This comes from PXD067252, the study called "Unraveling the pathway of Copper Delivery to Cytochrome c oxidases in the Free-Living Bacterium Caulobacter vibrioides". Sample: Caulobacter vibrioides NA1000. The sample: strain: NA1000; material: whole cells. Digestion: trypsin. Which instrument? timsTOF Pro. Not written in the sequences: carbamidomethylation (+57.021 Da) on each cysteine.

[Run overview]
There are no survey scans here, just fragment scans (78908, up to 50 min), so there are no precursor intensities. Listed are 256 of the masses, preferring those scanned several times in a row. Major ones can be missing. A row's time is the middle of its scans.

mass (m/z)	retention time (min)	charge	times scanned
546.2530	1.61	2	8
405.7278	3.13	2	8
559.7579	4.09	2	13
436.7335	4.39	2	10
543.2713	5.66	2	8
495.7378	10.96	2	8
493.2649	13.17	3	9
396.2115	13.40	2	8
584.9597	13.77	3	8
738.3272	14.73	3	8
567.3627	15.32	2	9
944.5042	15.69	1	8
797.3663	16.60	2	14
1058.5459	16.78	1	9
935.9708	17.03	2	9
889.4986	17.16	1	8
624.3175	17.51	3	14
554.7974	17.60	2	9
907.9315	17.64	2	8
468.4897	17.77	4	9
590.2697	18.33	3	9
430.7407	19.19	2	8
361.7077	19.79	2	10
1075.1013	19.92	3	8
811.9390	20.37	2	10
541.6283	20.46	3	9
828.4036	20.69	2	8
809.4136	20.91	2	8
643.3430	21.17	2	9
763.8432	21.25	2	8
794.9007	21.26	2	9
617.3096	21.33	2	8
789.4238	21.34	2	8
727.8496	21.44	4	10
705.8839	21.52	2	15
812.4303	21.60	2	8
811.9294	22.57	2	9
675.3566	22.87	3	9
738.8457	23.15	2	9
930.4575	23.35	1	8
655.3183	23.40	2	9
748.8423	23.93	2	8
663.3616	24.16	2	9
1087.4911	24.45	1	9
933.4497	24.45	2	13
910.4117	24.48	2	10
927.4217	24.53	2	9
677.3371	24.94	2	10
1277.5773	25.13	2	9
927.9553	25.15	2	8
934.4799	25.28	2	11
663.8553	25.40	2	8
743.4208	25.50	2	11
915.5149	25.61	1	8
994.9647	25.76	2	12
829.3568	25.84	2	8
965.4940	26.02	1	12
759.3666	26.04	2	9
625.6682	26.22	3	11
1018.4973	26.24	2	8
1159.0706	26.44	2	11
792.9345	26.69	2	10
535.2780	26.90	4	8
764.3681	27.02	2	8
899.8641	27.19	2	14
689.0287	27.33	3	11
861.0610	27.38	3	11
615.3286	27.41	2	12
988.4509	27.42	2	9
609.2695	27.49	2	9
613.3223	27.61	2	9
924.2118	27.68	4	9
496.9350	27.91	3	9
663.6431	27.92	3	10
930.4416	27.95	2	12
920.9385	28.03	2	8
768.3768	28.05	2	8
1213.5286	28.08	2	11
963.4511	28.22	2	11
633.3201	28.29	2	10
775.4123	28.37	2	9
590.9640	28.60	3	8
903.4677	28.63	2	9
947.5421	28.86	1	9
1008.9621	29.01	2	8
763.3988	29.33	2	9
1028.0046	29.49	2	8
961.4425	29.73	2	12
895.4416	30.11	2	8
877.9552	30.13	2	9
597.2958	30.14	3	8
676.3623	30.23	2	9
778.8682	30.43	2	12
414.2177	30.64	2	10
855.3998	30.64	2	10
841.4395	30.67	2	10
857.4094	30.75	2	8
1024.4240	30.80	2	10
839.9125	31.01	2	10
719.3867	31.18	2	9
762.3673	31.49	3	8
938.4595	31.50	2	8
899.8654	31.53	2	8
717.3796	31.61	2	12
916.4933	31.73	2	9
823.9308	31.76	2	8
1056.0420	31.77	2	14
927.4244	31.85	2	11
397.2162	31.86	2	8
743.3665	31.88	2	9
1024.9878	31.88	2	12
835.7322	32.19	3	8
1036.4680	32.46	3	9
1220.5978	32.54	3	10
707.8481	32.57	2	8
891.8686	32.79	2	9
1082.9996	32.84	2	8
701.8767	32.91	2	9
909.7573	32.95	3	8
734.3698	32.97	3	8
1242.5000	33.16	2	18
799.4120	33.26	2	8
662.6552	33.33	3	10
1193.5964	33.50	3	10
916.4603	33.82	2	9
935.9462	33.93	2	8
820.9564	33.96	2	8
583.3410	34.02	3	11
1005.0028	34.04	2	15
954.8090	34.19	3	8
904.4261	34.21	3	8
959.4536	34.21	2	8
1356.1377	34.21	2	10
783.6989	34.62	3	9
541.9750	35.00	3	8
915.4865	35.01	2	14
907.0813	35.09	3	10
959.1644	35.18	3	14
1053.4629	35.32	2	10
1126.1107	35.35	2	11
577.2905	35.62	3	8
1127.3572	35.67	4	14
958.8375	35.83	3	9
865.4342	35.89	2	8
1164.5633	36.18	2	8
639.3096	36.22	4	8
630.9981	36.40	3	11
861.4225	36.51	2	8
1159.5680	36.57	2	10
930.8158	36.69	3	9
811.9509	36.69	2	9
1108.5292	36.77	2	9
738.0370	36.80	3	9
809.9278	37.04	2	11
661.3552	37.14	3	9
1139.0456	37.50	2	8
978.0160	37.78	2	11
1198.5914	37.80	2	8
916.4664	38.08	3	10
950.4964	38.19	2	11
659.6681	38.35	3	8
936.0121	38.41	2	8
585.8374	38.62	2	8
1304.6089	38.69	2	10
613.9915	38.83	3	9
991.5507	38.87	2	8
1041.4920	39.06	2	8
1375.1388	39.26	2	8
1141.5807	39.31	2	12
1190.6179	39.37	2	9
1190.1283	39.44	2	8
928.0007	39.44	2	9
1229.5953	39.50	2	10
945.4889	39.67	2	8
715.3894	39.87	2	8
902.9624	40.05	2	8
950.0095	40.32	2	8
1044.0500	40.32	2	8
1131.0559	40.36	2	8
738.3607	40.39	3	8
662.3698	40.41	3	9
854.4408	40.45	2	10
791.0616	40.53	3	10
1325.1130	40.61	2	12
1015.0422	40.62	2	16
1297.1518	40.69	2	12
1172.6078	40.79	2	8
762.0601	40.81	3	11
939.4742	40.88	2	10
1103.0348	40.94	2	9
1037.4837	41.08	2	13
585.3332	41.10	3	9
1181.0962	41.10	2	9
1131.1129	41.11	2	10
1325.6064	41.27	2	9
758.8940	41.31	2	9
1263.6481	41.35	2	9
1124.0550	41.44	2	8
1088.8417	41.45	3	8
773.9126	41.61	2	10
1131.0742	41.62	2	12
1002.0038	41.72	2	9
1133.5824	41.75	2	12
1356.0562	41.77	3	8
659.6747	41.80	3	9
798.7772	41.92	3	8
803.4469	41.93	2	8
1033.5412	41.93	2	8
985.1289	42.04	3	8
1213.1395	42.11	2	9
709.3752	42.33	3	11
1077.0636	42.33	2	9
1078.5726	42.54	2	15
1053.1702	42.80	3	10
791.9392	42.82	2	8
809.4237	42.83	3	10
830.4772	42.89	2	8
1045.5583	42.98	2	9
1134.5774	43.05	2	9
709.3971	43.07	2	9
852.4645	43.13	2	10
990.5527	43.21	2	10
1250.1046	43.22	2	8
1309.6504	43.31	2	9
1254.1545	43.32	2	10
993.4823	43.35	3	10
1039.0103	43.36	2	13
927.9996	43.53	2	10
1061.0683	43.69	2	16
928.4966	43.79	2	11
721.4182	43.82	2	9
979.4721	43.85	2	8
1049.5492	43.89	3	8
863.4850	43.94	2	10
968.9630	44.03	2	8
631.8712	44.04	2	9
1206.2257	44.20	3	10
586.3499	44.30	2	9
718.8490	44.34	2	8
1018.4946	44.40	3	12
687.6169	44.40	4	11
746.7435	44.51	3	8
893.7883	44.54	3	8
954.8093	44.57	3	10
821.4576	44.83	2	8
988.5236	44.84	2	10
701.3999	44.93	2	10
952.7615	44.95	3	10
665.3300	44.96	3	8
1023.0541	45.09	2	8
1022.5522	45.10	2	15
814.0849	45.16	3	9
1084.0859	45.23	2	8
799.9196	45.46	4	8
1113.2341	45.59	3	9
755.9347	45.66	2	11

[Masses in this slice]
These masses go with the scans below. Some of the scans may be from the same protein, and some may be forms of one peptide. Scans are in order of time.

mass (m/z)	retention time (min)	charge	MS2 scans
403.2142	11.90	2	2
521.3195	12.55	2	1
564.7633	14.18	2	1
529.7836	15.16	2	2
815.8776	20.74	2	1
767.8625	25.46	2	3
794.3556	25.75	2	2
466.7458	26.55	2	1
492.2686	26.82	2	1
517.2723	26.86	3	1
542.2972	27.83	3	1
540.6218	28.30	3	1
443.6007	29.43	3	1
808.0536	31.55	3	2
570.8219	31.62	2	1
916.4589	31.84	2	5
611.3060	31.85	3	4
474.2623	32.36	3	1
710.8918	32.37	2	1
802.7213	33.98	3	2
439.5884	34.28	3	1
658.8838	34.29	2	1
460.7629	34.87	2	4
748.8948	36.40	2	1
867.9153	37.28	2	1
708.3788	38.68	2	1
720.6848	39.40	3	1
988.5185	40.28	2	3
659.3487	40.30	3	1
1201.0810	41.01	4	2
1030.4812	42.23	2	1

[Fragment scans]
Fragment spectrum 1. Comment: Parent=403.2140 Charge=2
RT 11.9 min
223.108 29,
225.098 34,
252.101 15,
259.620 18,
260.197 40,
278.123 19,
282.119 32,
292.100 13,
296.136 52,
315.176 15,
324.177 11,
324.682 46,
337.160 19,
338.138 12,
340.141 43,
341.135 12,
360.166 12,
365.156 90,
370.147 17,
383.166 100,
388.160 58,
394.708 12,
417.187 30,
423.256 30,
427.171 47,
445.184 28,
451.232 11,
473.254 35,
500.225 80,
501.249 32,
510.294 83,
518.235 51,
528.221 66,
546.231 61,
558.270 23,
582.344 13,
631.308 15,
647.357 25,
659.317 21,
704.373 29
Best candidate: TGHSYIK
Estimated probability: 99%
Protein: Phosphomannomutase/phosphoglucomutase (CCNA_02347, A0A0H3CAF5)
Labelled peaks:
260.197	y2
423.256	y3
510.294	y4
647.357	y5
324.177	y5 2+
704.373	y6
296.136	b3
383.166	b4
546.231	b5
659.317	b6
315.176	y5-H2O 2+
278.123	b3-H2O
365.156	b4-H2O
528.221	b5-H2O
518.235	a5
394.708	precursor-NH3 2+
225.098	HS internal
282.119	GHS internal
388.160	HSY internal
445.184	GHSY internal
501.249	HSYI internal

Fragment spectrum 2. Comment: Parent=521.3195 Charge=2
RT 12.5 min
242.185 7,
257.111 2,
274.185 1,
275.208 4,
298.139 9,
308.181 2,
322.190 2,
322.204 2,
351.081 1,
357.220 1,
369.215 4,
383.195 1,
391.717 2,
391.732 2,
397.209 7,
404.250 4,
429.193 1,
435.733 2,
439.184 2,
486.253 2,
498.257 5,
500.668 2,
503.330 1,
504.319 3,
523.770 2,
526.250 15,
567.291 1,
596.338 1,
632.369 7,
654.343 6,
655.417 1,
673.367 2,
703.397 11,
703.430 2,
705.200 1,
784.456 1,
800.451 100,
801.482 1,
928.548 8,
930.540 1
Best candidate: none found

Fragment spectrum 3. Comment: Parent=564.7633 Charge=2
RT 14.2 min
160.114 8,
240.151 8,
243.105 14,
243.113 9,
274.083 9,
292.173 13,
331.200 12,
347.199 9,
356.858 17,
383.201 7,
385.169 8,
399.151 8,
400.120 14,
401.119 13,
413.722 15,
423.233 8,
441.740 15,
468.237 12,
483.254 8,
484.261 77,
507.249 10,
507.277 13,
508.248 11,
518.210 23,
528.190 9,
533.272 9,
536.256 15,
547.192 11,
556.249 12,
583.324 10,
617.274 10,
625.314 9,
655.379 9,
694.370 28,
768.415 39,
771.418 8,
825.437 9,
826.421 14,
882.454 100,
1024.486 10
Best candidate: DMGGGGAVHATR
Estimated probability: 99%
Protein: Uncharacterized protein (CCNA_03199, A0A0H3CE77)
Labelled peaks:
347.199	y3
484.261	y4
583.324	y5
768.415	y8
825.437	y9
882.454	y10
507.249	y11 2+
694.370	y7-NH3
528.190	b7-H2O
556.249	precursor-NH3 2+

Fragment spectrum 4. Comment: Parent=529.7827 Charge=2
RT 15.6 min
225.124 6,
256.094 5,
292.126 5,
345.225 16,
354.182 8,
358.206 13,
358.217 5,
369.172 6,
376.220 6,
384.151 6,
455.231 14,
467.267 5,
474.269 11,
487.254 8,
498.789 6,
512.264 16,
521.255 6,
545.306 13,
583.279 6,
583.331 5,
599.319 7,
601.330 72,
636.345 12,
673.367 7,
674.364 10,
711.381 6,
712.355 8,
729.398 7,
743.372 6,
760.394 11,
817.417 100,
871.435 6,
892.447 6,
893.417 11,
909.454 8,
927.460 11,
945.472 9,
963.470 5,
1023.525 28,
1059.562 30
Best candidate: LQGSQAEAVR
Estimated probability: 99%
Protein: Sorbitol dehydrogenase (CCNA_02929, A0A0H3CDG6)
Labelled peaks:
345.225	y3
474.269	y4
545.306	y5
673.367	y6
760.394	y7
817.417	y8
945.472	y9
743.372	y7-NH3
927.460	y9-H2O
225.124	b2-NH3
369.172	b4-NH3

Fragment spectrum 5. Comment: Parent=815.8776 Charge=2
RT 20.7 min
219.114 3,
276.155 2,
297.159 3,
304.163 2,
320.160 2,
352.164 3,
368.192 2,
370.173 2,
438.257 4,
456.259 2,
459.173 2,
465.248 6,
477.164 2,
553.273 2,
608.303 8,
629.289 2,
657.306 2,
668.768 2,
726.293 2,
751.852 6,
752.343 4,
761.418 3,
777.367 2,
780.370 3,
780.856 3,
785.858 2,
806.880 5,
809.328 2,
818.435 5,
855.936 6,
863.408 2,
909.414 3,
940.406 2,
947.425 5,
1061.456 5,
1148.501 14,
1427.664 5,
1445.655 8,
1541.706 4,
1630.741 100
Best candidate: AGGPSISNSHDNFAEK
Estimated probability: 99%
Protein: phospholipase C (CCNA_03126, A0A0H3CCF7)
Labelled peaks:
276.155	y2
608.303	y5
947.425	y8
1061.456	y9
1148.501	y10
1445.655	y13
751.852	y14 2+
780.370	y15 2+
370.173	b5
1427.664	y13-H2O
1541.706	y15-H2O
352.164	b5-H2O
465.248	b6-H2O
806.880	precursor-H2O 2+
1630.741	precursor

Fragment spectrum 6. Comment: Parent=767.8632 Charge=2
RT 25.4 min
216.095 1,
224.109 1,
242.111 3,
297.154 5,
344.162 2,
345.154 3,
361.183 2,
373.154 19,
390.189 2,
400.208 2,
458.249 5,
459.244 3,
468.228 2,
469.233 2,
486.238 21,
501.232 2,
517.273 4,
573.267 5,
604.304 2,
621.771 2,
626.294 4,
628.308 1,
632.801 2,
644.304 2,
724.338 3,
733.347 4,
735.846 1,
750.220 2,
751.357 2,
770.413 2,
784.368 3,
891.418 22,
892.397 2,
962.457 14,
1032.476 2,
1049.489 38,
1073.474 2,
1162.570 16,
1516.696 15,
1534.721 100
Best candidate: SPGMISAGTESGVGER
Estimated probability: 99%
Protein: DUF4139 domain-containing protein (CCNA_01090, A0A0H3C8L8)
Labelled peaks:
361.183	y3
517.273	y5
604.304	y6
733.347	y7
891.418	y9
962.457	y10
1049.489	y11
1162.570	y12
724.338	y15 2+
242.111	b3
373.154	b4
486.238	b5
573.267	b6
644.304	b7
468.228	b5-H2O
626.294	b7-H2O
784.368	b9-H2O
1534.721	precursor

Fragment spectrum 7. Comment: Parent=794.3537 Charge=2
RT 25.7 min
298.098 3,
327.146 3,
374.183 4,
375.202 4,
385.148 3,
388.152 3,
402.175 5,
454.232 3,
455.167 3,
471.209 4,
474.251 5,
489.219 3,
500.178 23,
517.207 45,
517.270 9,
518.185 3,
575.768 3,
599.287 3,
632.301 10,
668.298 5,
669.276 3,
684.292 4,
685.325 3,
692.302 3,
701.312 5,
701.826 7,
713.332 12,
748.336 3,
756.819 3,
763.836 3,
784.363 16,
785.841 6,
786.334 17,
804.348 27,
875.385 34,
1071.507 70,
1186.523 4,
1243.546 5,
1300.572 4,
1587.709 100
Best candidate: WTGGDPVAGDDAAEAR
Estimated probability: 99%
Protein: ADP-ribose pyrophosphatase, nudix family (CCNA_03493, A0A0H3CCE5)
Labelled peaks:
375.202	y3
517.270	y5
632.301	y6
804.348	y8
875.385	y9
1071.507	y11
1186.523	y12
1243.546	y13
1300.572	y14
701.312	y15 2+
402.175	b4
517.207	b5
713.332	b7
784.363	b8
786.334	y8-H2O
692.302	y15-H2O 2+
327.146	b3-H2O
374.183	a4
685.325	a7
785.841	precursor-NH3 2+
1587.709	precursor

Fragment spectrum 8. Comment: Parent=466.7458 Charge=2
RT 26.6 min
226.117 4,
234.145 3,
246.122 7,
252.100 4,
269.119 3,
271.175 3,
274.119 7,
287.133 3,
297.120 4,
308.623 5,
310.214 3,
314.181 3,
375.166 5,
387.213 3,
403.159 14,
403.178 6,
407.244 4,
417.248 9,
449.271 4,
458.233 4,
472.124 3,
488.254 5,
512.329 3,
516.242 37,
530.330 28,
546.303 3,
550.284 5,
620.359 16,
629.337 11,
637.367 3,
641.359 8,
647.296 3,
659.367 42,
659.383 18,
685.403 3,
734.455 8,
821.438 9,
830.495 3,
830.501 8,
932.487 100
Best candidate: unassigned

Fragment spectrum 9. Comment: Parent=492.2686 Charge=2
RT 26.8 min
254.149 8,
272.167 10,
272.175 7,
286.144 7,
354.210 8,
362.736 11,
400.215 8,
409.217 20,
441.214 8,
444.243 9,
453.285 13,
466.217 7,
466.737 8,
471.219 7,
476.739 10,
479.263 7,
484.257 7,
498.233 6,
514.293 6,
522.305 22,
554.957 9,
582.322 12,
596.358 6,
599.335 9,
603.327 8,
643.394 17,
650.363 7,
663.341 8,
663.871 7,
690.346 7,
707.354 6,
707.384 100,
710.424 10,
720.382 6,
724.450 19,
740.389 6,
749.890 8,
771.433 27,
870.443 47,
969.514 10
Best candidate: LYGQLYAR
Estimated probability: 99%
Protein: Leucyl/phenylalanyl-tRNA--protein transferase (aat, B8GWN5)
Labelled peaks:
409.217	y3
522.305	y4
650.363	y5
707.384	y6
870.443	y7
720.382	b6-H2O

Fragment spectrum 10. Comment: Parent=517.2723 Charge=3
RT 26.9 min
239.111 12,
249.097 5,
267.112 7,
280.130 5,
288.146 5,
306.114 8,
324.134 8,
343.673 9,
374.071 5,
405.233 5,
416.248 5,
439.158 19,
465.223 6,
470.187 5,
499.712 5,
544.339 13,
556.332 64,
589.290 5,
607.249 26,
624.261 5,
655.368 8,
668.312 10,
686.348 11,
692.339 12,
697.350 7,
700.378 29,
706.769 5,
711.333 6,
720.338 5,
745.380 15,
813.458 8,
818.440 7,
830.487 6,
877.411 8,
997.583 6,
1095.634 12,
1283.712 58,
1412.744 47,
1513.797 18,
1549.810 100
Best candidate: HEGDPALLGDTIRR
Estimated probability: 90%
Protein: AraC-family transcriptional regulator (CCNA_02611, A0A0H3CCK2)
Labelled peaks:
830.487	y7
556.332	y10 2+
1283.712	y12
1412.744	y13
267.112	b2
324.134	b3
439.158	b4
607.249	b6
720.338	b7
700.378	y6-NH3
813.458	y7-NH3
997.583	y9-NH3
249.097	b2-H2O
306.114	b3-H2O
239.111	a2
692.339	a7
1549.810	precursor

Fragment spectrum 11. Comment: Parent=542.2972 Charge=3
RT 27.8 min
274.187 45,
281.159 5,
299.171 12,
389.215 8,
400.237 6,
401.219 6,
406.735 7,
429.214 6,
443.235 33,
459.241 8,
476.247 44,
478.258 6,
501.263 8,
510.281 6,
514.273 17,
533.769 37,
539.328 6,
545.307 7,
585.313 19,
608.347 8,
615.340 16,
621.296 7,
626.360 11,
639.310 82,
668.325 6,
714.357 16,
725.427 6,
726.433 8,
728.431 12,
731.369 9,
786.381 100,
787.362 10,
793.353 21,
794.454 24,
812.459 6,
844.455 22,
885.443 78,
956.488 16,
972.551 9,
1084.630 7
Best candidate: ARPTLSVSVEAAGAGT[Dehydrated]R
Estimated probability: 85%
Runners-up: anything else (15%)
Protein: DUF4139 domain-containing protein (CCNA_01090, A0A0H3C8L8)
Labelled peaks:
443.235	y5
514.273	y6
585.313	y7
714.357	y8
539.328	b5
626.360	b6
725.427	b7
812.459	b8
406.735	b8 2+
608.347	b6-H2O
794.454	b8-H2O

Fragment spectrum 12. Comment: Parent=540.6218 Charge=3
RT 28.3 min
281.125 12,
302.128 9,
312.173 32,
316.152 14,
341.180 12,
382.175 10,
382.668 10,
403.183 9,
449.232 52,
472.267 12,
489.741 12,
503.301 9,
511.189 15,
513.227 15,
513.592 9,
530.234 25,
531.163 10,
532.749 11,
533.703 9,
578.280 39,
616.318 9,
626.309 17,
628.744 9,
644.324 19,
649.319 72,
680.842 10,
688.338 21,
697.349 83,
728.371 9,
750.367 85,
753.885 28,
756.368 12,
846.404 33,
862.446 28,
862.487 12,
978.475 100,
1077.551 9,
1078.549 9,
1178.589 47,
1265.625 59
Best candidate: LLGASTVDLTAEHHR
Estimated probability: 99%
Protein: phospholipase C (CCNA_03126, A0A0H3CCF7)
Labelled peaks:
312.173	y2
449.232	y3
578.280	y4
649.319	y5
750.367	y6
978.475	y8
489.741	y8 2+
1077.551	y9
1178.589	y10
1265.625	y11
697.349	y13 2+
753.885	y14 2+
281.125	y4-NH3 2+
316.152	y5-H2O 2+
688.338	y13-H2O 2+
403.183	STVD internal
1078.549	y9 iso1

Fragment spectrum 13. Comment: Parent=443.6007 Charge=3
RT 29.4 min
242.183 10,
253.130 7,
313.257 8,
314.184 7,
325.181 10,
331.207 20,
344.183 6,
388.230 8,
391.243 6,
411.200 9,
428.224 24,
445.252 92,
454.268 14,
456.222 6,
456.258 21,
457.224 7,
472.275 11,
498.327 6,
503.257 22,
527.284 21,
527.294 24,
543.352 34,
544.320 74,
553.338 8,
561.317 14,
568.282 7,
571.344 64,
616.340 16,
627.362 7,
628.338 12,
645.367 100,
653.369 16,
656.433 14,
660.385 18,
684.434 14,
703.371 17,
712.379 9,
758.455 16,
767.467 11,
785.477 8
Best candidate: KITEVITVNGVR
Estimated probability: 99%
Protein: Phosphomannomutase/phosphoglucomutase (CCNA_02347, A0A0H3CAF5)
Labelled peaks:
331.207	y3
445.252	y4
544.320	y5
645.367	y6
758.455	y7
242.183	b2
472.275	b4
571.344	b5
684.434	b6
785.477	b7
314.184	y3-NH3
428.224	y4-NH3
527.294	y5-NH3
627.362	y6-H2O
628.338	y6-NH3
454.268	b4-H2O
553.338	b5-H2O
767.467	b7-H2O
543.352	a5
656.433	a6
344.183	ITE internal

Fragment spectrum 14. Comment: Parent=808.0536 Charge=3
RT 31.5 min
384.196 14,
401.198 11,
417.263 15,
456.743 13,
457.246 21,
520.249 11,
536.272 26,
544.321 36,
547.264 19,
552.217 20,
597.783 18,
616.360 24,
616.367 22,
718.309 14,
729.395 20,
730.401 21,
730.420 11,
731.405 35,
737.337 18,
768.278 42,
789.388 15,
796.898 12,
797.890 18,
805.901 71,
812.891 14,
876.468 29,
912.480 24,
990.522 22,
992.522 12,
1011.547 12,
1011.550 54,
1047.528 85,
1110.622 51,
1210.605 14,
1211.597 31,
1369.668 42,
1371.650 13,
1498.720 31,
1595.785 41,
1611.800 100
Best candidate: ASSNKPEVVVVVESTQSEDDM[Oxidation]R
Estimated probability: 60%
Runners-up: anything else (40%)
Protein: Phosphomannomutase/phosphoglucomutase (CCNA_02347, A0A0H3CAF5), if the peptide is right
Labelled peaks:
552.217	y4
768.278	y6
912.480	b9
456.743	b9 2+
1011.547	b10
1110.622	b11

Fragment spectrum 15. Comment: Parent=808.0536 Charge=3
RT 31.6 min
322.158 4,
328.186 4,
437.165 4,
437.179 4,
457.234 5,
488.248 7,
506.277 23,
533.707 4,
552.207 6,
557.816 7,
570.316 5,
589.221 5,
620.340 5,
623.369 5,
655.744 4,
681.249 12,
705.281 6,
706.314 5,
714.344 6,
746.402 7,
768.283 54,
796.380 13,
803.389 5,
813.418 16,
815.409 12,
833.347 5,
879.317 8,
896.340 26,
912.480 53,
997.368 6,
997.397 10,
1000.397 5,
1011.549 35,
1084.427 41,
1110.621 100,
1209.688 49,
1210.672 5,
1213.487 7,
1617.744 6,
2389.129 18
Best candidate: ASSNKPEVVVVVESTQSEDDM[Oxidation]R
Estimated probability: 99%
Protein: Phosphomannomutase/phosphoglucomutase (CCNA_02347, A0A0H3CAF5)
Labelled peaks:
322.158	y2
437.179	y3
552.207	y4
681.249	y5
768.283	y6
896.340	y7
997.397	y8
1084.427	y9
1213.487	y10
706.314	y12 2+
488.248	b5
714.344	b7
813.418	b8
912.480	b9
1011.549	b10
506.277	b10 2+
1110.621	b11
1209.688	b12
879.317	y7-NH3
533.707	y9-H2O 2+
796.380	b8-NH3
328.186	EVV internal

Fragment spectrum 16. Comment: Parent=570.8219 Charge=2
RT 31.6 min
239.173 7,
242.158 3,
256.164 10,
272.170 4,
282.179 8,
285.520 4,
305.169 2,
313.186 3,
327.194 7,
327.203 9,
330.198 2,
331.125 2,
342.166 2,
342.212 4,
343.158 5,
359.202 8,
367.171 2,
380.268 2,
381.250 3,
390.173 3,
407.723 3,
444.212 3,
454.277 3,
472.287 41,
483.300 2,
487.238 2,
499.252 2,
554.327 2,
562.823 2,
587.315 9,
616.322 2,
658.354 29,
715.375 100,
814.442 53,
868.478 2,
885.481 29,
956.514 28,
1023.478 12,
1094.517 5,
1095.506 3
Best candidate: ALAAVGADLSPR
Estimated probability: 65%
Runners-up: AIAAVGADLSPR (35%)
Protein: Uncharacterized protein (CCNA_00420, A0A0H3C3P2)
Labelled peaks (top candidate):
272.170	y2
359.202	y3
472.287	y4
587.315	y5
658.354	y6
715.375	y7
814.442	y8
407.723	y8 2+
885.481	y9
956.514	y10
256.164	b3
327.203	b4
483.300	b6
554.327	b7
454.277	y4-H2O

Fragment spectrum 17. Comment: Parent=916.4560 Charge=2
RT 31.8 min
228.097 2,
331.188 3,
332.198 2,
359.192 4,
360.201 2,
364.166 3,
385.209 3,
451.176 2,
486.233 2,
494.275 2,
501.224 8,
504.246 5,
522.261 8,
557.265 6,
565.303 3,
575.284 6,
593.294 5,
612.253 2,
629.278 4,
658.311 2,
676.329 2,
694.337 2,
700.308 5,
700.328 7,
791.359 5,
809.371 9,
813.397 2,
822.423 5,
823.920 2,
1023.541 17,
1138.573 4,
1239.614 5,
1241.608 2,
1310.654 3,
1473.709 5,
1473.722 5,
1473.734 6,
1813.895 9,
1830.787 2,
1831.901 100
Best candidate: STGLYATDPILAQHGCK
Estimated probability: 99%
Protein: Phosphomannomutase/phosphoglucomutase (CCNA_02347, A0A0H3CAF5)
Labelled peaks:
364.166	y3
501.224	y4
629.278	y5
700.328	y6
813.397	y7
1023.541	y9
1138.573	y10
1239.614	y11
1310.654	y12
1473.722	y13
822.423	y15 2+
359.192	b4
522.261	b5
593.294	b6
694.337	b7
809.371	b8
612.253	y5-NH3
228.097	b3-H2O
504.246	b5-H2O
575.284	b6-H2O
676.329	b7-H2O
791.359	b8-H2O
565.303	a6
1831.901	precursor

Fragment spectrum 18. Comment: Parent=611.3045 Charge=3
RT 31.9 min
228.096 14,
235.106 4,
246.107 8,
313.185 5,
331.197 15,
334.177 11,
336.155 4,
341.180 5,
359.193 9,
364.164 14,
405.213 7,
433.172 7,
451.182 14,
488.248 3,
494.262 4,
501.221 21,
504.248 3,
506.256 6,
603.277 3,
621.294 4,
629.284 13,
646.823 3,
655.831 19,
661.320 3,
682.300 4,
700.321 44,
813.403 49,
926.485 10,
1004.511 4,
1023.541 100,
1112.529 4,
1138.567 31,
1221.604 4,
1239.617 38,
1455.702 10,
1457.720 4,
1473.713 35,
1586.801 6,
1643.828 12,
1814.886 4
Same neutral mass as scan 17, at another charge and at about the same time. Shared peaks include that scan's y4, y5, y6, y7, y9, y10, y11 and y13.
Best candidate: STGLYATDPILAQHGCK
Estimated probability: 99%
Protein: Phosphomannomutase/phosphoglucomutase (CCNA_02347, A0A0H3CAF5)
Labelled peaks:
364.164	y3
501.221	y4
629.284	y5
700.321	y6
813.403	y7
926.485	y8
1023.541	y9
1138.567	y10
1239.617	y11
655.831	y12 2+
1473.713	y13
1586.801	y14
1643.828	y15
246.107	b3
359.193	b4
1221.604	y11-H2O
646.823	y12-H2O 2+
1455.702	y13-H2O
228.096	b3-H2O
341.180	b4-H2O
504.248	b5-H2O
331.197	a4
235.106	YA internal
313.185	LAQ internal
334.177	GLY internal
336.155	YAT internal
405.213	GLYA internal
451.182	YATD internal

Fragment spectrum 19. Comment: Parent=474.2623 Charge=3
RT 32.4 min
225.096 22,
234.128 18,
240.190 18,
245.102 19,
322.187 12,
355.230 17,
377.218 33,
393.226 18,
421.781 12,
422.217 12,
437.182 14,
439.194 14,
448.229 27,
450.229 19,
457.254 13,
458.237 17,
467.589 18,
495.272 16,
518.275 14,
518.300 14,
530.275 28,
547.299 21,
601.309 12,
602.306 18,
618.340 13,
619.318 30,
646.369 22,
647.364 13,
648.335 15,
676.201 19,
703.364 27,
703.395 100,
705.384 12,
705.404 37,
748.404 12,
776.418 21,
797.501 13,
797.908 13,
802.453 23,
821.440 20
Best candidate: SHPVPTVGVVCLR
Estimated probability: 99%
Protein: ADP-ribose pyrophosphatase, nudix family (CCNA_03493, A0A0H3CCE5)
Labelled peaks:
448.229	y3
547.299	y4
646.369	y5
703.395	y6
802.453	y7
225.096	b2
518.275	b5
619.318	b6
530.275	y4-NH3
393.226	y7-NH3 2+
601.309	b6-H2O
355.230	VGVV internal

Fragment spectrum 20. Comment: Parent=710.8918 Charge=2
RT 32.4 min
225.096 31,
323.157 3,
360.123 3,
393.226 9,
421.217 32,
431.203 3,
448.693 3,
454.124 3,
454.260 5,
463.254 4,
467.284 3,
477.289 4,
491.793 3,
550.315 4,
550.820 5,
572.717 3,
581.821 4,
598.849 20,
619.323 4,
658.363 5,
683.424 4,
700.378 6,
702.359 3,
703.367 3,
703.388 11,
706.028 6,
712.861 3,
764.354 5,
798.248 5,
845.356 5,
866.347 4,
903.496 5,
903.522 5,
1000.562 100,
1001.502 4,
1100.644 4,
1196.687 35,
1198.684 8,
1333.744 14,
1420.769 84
The same neutral mass as scan 19, in a different charge state and at about the same time. The peaks in common include that scan's b2, b6 and y6.
Best candidate: SHPVPTVGVVCLR
Estimated probability: 99%
Protein: ADP-ribose pyrophosphatase, nudix family (CCNA_03493, A0A0H3CCE5)
Labelled peaks:
703.388	y6
903.496	y8
1000.562	y9
550.315	y10 2+
1196.687	y11
598.849	y11 2+
1333.744	y12
225.096	b2
421.217	b4
619.323	b6
431.203	y3-NH3
393.226	y7-NH3 2+
658.363	y12-H2O 2+
700.378	b7-H2O
1420.769	precursor
550.820	y10 2+ iso1

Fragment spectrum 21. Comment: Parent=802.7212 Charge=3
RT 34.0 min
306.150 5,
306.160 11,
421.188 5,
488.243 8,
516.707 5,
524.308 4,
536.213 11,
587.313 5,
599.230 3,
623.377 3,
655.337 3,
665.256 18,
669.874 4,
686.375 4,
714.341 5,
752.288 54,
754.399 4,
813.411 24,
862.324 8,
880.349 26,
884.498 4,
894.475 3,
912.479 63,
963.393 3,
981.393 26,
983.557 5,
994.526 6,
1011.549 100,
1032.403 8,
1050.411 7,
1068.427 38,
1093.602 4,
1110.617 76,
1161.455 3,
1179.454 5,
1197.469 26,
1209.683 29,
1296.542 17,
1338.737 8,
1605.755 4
Against scan 15, the neutral mass is about 16.00 Da lighter. The peaks in common include that scan's b5, b7, b8, b9, b10, b11 and b12. Moved by the same mass: that scan's y2 to 306.160, y3 to 421.188, y4 to 536.213, y5 to 665.256, y6 to 752.288.
Best candidate: ASSNKPEVVVVVESTQSEDDMR
Estimated probability: 99%
Protein: Phosphomannomutase/phosphoglucomutase (CCNA_02347, A0A0H3CAF5)
Labelled peaks:
306.160	y2
421.188	y3
536.213	y4
665.256	y5
752.288	y6
880.349	y7
981.393	y8
1068.427	y9
1197.469	y10
1296.542	y11
488.243	b5
714.341	b7
813.411	b8
912.479	b9
1011.549	b10
1110.617	b11
1209.683	b12
1338.737	b13
669.874	b13 2+
963.393	y8-H2O
1050.411	y9-H2O
1179.454	y10-H2O
894.475	b9-H2O
994.526	b10-NH3
983.557	a10
524.308	PEVVV internal
623.377	PEVVVV internal

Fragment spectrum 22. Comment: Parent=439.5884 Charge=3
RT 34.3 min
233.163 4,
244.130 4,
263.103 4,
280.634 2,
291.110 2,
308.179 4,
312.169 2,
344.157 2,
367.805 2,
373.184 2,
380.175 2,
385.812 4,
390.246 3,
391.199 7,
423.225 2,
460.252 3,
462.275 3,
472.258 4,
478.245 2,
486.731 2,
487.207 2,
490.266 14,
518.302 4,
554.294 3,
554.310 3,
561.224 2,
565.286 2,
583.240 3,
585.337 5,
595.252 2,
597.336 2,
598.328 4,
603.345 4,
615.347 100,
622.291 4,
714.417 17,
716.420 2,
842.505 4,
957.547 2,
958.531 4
Best candidate: VIFDKVPETLR
Estimated probability: 99%
Protein: DUF4139 domain-containing protein (CCNA_01090, A0A0H3C8L8)
Labelled peaks:
518.302	y4
615.347	y5
308.179	y5 2+
714.417	y6
842.505	y7
957.547	y8
603.345	b5
597.336	y5-H2O
598.328	y5-NH3
585.337	b5-H2O
244.130	DK internal
263.103	FD internal
391.199	FDK internal
490.266	FDKV internal

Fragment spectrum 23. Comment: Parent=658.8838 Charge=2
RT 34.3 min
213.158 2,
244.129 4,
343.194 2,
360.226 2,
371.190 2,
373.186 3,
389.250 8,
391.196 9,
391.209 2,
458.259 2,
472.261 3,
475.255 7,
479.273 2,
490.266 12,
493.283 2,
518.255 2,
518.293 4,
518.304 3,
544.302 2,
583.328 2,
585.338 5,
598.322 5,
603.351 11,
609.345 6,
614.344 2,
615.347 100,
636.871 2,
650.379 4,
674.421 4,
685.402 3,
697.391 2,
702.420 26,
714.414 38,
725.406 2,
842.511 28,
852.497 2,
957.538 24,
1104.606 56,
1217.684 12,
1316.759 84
The same neutral mass as scan 22, in a different charge state and at about the same time. Shared peaks include that scan's b5, y4, y5, y6, y7 and y8.
Best candidate: VIFDKVPETLR
Estimated probability: 99%
Protein: DUF4139 domain-containing protein (CCNA_01090, A0A0H3C8L8)
Labelled peaks:
389.250	y3
518.293	y4
615.347	y5
714.414	y6
842.511	y7
957.538	y8
479.273	y8 2+
1104.606	y9
1217.684	y10
609.345	y10 2+
213.158	b2
360.226	b3
475.255	b4
603.351	b5
702.420	b6
598.322	y5-NH3
697.391	y6-NH3
585.338	b5-H2O
685.402	b6-NH3
343.194	b6-NH3 2+
674.421	a6
650.379	precursor-NH3 2+
1316.759	precursor
244.129	DK internal
391.196	FDK internal
490.266	FDKV internal

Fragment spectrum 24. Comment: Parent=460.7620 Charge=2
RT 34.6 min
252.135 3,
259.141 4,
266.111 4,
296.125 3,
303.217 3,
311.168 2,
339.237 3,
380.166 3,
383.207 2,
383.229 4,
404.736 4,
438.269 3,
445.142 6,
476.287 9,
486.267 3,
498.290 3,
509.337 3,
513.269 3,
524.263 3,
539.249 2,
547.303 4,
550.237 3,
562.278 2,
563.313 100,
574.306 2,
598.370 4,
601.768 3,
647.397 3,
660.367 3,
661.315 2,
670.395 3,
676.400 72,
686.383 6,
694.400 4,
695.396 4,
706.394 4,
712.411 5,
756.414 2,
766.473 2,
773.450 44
Best candidate: FPLSSLTR
Estimated probability: 99%
Protein: Uncharacterized protein (CCNA_00420, A0A0H3C3P2)
Labelled peaks:
476.287	y4
563.313	y5
676.400	y6
773.450	y7
259.141	y2-NH3
756.414	y7-NH3
498.290	PLSSL internal

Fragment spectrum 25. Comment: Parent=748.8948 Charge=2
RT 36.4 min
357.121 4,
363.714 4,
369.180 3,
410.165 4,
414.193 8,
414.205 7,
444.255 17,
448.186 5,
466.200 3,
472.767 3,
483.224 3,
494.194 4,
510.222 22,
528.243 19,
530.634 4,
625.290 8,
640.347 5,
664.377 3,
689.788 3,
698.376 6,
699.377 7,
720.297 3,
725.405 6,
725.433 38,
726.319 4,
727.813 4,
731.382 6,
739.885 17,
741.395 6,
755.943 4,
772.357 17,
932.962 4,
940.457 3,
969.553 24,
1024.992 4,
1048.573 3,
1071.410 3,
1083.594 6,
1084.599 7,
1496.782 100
Best candidate: TPNTNPFPALPATR
Estimated probability: 99%
Protein: phospholipase C (CCNA_03126, A0A0H3CCF7)
Labelled peaks:
444.255	y4
725.433	y7
969.553	y9
1083.594	y10
698.376	y13 2+
414.193	b4
528.243	b5
625.290	b6
772.357	b7
940.457	b9
510.222	b5-H2O
739.885	precursor-H2O 2+
1496.782	precursor
1084.599	y10 iso1

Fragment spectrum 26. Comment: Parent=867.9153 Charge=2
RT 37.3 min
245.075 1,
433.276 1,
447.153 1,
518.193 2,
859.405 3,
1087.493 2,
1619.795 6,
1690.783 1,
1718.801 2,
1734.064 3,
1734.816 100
Best candidate: DEAMALVEWEETRR
Estimated probability: 90%
Protein: ADP-ribose pyrophosphatase, nudix family (CCNA_03493, A0A0H3CCE5)
Labelled peaks:
1619.795	y13
245.075	b2
447.153	b4
518.193	b5
859.405	precursor-NH3 2+
1734.816	precursor

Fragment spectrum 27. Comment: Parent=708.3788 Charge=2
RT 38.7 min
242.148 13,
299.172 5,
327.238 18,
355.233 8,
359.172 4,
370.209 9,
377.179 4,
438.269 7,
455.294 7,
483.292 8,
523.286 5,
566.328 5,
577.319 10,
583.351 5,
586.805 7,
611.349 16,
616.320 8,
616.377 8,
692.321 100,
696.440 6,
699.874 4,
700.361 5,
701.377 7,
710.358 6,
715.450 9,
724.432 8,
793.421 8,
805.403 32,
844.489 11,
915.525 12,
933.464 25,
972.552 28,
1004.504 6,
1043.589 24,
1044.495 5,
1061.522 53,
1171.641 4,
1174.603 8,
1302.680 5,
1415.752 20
Best candidate: LAGLGAQLPMGTMR
Estimated probability: 99%
Protein: DUF4139 domain-containing protein (CCNA_01090, A0A0H3C8L8)
Labelled peaks:
692.321	y6
805.403	y7
933.464	y8
1004.504	y9
1061.522	y10
1174.603	y11
616.320	y12 2+
1302.680	y13
242.148	b3
355.233	b4
483.292	b6
611.349	b7
724.432	b8
1044.495	y10-NH3
327.238	a4
455.294	a6
583.351	a7
696.440	a8
699.874	precursor-NH3 2+
1415.752	precursor
299.172	AGLG internal
370.209	LGAQ internal

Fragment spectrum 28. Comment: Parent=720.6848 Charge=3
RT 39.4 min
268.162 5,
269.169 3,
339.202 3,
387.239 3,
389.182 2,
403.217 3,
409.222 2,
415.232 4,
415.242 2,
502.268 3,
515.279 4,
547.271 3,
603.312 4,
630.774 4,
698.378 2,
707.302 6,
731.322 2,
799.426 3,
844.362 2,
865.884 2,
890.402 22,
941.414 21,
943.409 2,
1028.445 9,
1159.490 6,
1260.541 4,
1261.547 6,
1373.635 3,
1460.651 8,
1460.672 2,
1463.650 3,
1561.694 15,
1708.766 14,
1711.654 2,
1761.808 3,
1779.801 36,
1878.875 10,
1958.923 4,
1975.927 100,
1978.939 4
Best candidate: ALPVAFTSLTMSPHCGDEVK
Estimated probability: 99%
Protein: Phosphomannomutase/phosphoglucomutase (CCNA_02347, A0A0H3CAF5)
Labelled peaks:
547.271	y5
707.302	y6
844.362	y7
941.414	y8
1028.445	y9
1159.490	y10
1260.541	y11
630.774	y11 2+
1460.651	y13
1561.694	y14
1708.766	y15
1779.801	y16
890.402	y16 2+
1878.875	y17
1975.927	y18
1761.808	y16-H2O
403.217	TSLT internal
415.232	PVAF internal
603.312	PVAFTS internal

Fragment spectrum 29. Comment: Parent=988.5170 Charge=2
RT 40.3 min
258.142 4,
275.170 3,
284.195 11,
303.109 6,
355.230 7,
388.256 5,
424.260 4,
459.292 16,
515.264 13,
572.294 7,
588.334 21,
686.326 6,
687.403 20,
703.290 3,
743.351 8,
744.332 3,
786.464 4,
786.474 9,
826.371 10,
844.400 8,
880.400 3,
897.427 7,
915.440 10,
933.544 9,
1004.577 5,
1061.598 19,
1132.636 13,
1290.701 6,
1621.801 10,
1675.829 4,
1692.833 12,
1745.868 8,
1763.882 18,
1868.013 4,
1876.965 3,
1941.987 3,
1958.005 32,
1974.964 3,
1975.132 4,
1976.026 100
Best candidate: VIAACGNGTAGAFVVEALQK
Estimated probability: 99%
Protein: Phosphomannomutase/phosphoglucomutase (CCNA_02347, A0A0H3CAF5)
Labelled peaks:
275.170	y2
388.256	y3
459.292	y4
588.334	y5
687.403	y6
786.474	y7
933.544	y8
1004.577	y9
1061.598	y10
1132.636	y11
1290.701	y13
1621.801	y16
1692.833	y17
1763.882	y18
1876.965	y19
284.195	b3
355.230	b4
515.264	b5
572.294	b6
686.326	b7
743.351	b8
844.400	b9
915.440	b10
258.142	y2-NH3
1675.829	y17-NH3
1745.868	y18-H2O
897.427	b10-H2O
1976.026	precursor
303.109	AAC internal

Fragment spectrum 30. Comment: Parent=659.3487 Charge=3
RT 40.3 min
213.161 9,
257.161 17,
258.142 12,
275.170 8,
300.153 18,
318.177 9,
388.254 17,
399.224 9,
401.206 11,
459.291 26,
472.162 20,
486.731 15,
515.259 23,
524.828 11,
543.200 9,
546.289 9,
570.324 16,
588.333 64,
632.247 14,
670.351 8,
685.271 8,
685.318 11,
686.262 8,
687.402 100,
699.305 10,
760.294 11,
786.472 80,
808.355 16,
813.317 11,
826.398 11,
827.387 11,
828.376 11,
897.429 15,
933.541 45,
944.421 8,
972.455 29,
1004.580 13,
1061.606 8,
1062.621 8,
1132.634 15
Same neutral mass as scan 29, in a different charge state and at about the same time. The peaks in common include scan 29's y4, y5, y6, y7, y8, y9, y10 and y11.
Best candidate: VIAACGNGTAGAFVVEALQK
Estimated probability: 99%
Protein: Phosphomannomutase/phosphoglucomutase (CCNA_02347, A0A0H3CAF5)
Labelled peaks:
275.170	y2
388.254	y3
459.291	y4
588.333	y5
687.402	y6
786.472	y7
933.541	y8
1004.580	y9
1061.606	y10
1132.634	y11
213.161	b2
515.259	b5
972.455	b11
257.161	y2-H2O
258.142	y2-NH3
570.324	y5-H2O
897.429	b10-H2O
300.153	VEA internal
399.224	VVEA internal

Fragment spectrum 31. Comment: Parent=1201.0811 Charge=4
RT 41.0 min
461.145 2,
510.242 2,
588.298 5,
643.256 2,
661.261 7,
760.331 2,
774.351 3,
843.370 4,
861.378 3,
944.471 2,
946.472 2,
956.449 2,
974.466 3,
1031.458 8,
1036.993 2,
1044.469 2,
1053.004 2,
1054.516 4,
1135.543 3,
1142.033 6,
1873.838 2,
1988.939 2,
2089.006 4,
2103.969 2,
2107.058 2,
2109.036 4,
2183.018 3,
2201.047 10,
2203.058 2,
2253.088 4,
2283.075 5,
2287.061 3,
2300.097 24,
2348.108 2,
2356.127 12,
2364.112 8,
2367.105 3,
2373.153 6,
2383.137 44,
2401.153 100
Best candidate: unknown

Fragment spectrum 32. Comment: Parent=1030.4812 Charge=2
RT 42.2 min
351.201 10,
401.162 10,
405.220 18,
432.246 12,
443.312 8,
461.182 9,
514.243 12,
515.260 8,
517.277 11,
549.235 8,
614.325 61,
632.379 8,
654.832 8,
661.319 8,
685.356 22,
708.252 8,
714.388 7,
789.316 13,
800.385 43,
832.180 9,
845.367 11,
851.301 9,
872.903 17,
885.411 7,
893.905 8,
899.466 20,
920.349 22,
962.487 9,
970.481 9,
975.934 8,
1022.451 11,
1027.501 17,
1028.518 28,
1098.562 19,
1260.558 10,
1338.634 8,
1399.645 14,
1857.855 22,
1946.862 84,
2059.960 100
Best candidate: IYQDMADNFTDNPLAGFK
Estimated probability: 90%
Protein: phospholipase C (CCNA_03126, A0A0H3CCF7)
Labelled peaks:
351.201	y3
632.379	y6
962.487	y9
1338.634	y12
1946.862	y17
405.220	b3
661.319	y12-NH3 2+

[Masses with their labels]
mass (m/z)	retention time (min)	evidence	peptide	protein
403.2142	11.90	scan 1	TGHSYIK	Phosphomannomutase/phosphoglucomutase (A0A0H3CAF5)
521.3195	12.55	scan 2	no label	-
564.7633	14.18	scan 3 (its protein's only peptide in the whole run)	DMGGGGAVHATR	Uncharacterized protein (A0A0H3CE77) (rests on one peptide)
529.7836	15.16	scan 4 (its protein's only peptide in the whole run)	LQGSQAEAVR	Sorbitol dehydrogenase (A0A0H3CDG6) (rests on one peptide)
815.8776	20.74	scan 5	AGGPSISNSHDNFAEK	phospholipase C (A0A0H3CCF7)
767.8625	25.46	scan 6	SPGMISAGTESGVGER	DUF4139 domain-containing protein (A0A0H3C8L8)
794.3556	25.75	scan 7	WTGGDPVAGDDAAEAR	ADP-ribose pyrophosphatase, nudix family (A0A0H3CCE5)
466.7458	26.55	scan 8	no label	-
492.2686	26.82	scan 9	LYGQLYAR	aat
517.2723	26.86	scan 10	HEGDPALLGDTIRR	AraC-family transcriptional regulator (A0A0H3CCK2)
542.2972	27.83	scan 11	ARPTLSVSVEAAGAGT[Dehydrated]R	DUF4139 domain-containing protein (A0A0H3C8L8)
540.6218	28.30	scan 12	LLGASTVDLTAEHHR	phospholipase C (A0A0H3CCF7)
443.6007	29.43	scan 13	KITEVITVNGVR	Phosphomannomutase/phosphoglucomutase (A0A0H3CAF5)
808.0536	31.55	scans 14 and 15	ASSNKPEVVVVVESTQSEDDM[Oxidation]R	Phosphomannomutase/phosphoglucomutase (A0A0H3CAF5)
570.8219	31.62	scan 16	ALAAVGADLSPR (I or L uncertain)	Uncharacterized protein (A0A0H3C3P2)
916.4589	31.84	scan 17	STGLYATDPILAQHGCK	Phosphomannomutase/phosphoglucomutase (A0A0H3CAF5)
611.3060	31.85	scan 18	STGLYATDPILAQHGCK	Phosphomannomutase/phosphoglucomutase (A0A0H3CAF5)
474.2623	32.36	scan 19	SHPVPTVGVVCLR	ADP-ribose pyrophosphatase, nudix family (A0A0H3CCE5)
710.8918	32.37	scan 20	SHPVPTVGVVCLR	ADP-ribose pyrophosphatase, nudix family (A0A0H3CCE5)
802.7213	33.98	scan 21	ASSNKPEVVVVVESTQSEDDMR	Phosphomannomutase/phosphoglucomutase (A0A0H3CAF5)
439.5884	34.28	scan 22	VIFDKVPETLR	DUF4139 domain-containing protein (A0A0H3C8L8)
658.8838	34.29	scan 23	VIFDKVPETLR	DUF4139 domain-containing protein (A0A0H3C8L8)
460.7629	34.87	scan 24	FPLSSLTR	Uncharacterized protein (A0A0H3C3P2)
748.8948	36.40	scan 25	TPNTNPFPALPATR	phospholipase C (A0A0H3CCF7)
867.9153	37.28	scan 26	DEAMALVEWEETRR	ADP-ribose pyrophosphatase, nudix family (A0A0H3CCE5)
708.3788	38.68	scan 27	LAGLGAQLPMGTMR	DUF4139 domain-containing protein (A0A0H3C8L8)
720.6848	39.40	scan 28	ALPVAFTSLTMSPHCGDEVK	Phosphomannomutase/phosphoglucomutase (A0A0H3CAF5)
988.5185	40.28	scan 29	VIAACGNGTAGAFVVEALQK	Phosphomannomutase/phosphoglucomutase (A0A0H3CAF5)
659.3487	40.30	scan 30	VIAACGNGTAGAFVVEALQK	Phosphomannomutase/phosphoglucomutase (A0A0H3CAF5)
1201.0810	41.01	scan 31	no label	-
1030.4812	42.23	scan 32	IYQDMADNFTDNPLAGFK	phospholipase C (A0A0H3CCF7)

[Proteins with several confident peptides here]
- Scans 1, 13, 15, 17, 18, 21, 28, 29 and 30: 6 peptides of Phosphomannomutase/phosphoglucomutase (CCNA_02347, A0A0H3CAF5). These scans cover residues 191-210, 303-319, 325-331, 387-406, 431-442 and 455-476 of its 498 residues. Scan 14 may belong here too.
- Scans 5, 12, 25 and 32: 4 peptides of phospholipase C (CCNA_03126, A0A0H3CCF7). These scans cover residues 193-208, 233-250, 363-377 and 460-473 of its 686 residues.
- Scans 6, 11, 22, 23 and 27: 4 peptides of DUF4139 domain-containing protein (CCNA_01090, A0A0H3C8L8). These scans cover residues 146-173, 242-257 and 321-334 of its 456 residues.
- Scans 7, 19, 20 and 26: 3 peptides of ADP-ribose pyrophosphatase, nudix family (CCNA_03493, A0A0H3CCE5). These scans cover residues 2-14, 95-110 and 115-128 of its 143 residues.
- Scans 16 and 24: 2 peptides of Uncharacterized protein (CCNA_00420, A0A0H3C3P2). These scans cover residues 37-44 and 93-104 of its 183 residues.